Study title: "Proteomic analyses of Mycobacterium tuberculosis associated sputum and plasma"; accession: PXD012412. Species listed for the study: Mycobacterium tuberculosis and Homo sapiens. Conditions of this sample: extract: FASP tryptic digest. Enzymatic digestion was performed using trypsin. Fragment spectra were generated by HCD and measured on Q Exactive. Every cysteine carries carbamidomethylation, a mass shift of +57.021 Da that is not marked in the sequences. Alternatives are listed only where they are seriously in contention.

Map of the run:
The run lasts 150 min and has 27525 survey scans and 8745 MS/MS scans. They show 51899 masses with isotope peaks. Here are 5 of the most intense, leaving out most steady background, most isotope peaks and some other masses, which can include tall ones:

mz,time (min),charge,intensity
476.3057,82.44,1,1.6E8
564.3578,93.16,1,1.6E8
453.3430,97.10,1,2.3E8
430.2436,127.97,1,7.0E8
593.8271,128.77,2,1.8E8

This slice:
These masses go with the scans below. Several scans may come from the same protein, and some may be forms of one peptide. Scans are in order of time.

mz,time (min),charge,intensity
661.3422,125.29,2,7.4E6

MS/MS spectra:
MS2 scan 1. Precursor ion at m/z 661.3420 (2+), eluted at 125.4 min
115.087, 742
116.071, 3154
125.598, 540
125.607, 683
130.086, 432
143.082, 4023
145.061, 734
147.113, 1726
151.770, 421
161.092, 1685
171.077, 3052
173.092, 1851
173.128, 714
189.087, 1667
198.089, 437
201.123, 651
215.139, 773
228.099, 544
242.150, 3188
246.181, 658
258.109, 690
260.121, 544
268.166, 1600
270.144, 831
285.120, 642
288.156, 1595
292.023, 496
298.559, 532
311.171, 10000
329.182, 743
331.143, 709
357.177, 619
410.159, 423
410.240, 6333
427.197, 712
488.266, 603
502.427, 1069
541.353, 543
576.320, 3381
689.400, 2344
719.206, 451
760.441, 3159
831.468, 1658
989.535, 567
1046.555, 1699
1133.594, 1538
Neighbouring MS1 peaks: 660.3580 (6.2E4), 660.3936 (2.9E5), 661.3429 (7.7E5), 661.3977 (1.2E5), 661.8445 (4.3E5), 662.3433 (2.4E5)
What each peak is: 147.113 is y1, 246.181 is y2, 576.320 is y5, 689.400 is y6, 760.441 is y7, 831.468 is y8, 989.535 is y10, 1046.555 is y11, 1133.594 is y12, 189.087 is b2, 130.086 is y1-NH3, 171.077 is b2-H2O, 258.109 is b3-H2O, 161.092 is a2, 242.150 is internal ALG, 331.143 is internal LGC
Rank 1: STSGGTAALGCLVK
Probability: 99%
From: Immunoglobulin gamma-1 heavy chain (P0DOX5) (or a close relative)

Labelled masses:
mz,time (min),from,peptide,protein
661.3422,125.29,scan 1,STSGGTAALGCLVK,Immunoglobulin gamma-1 heavy chain (P0DOX5) (or a close relative)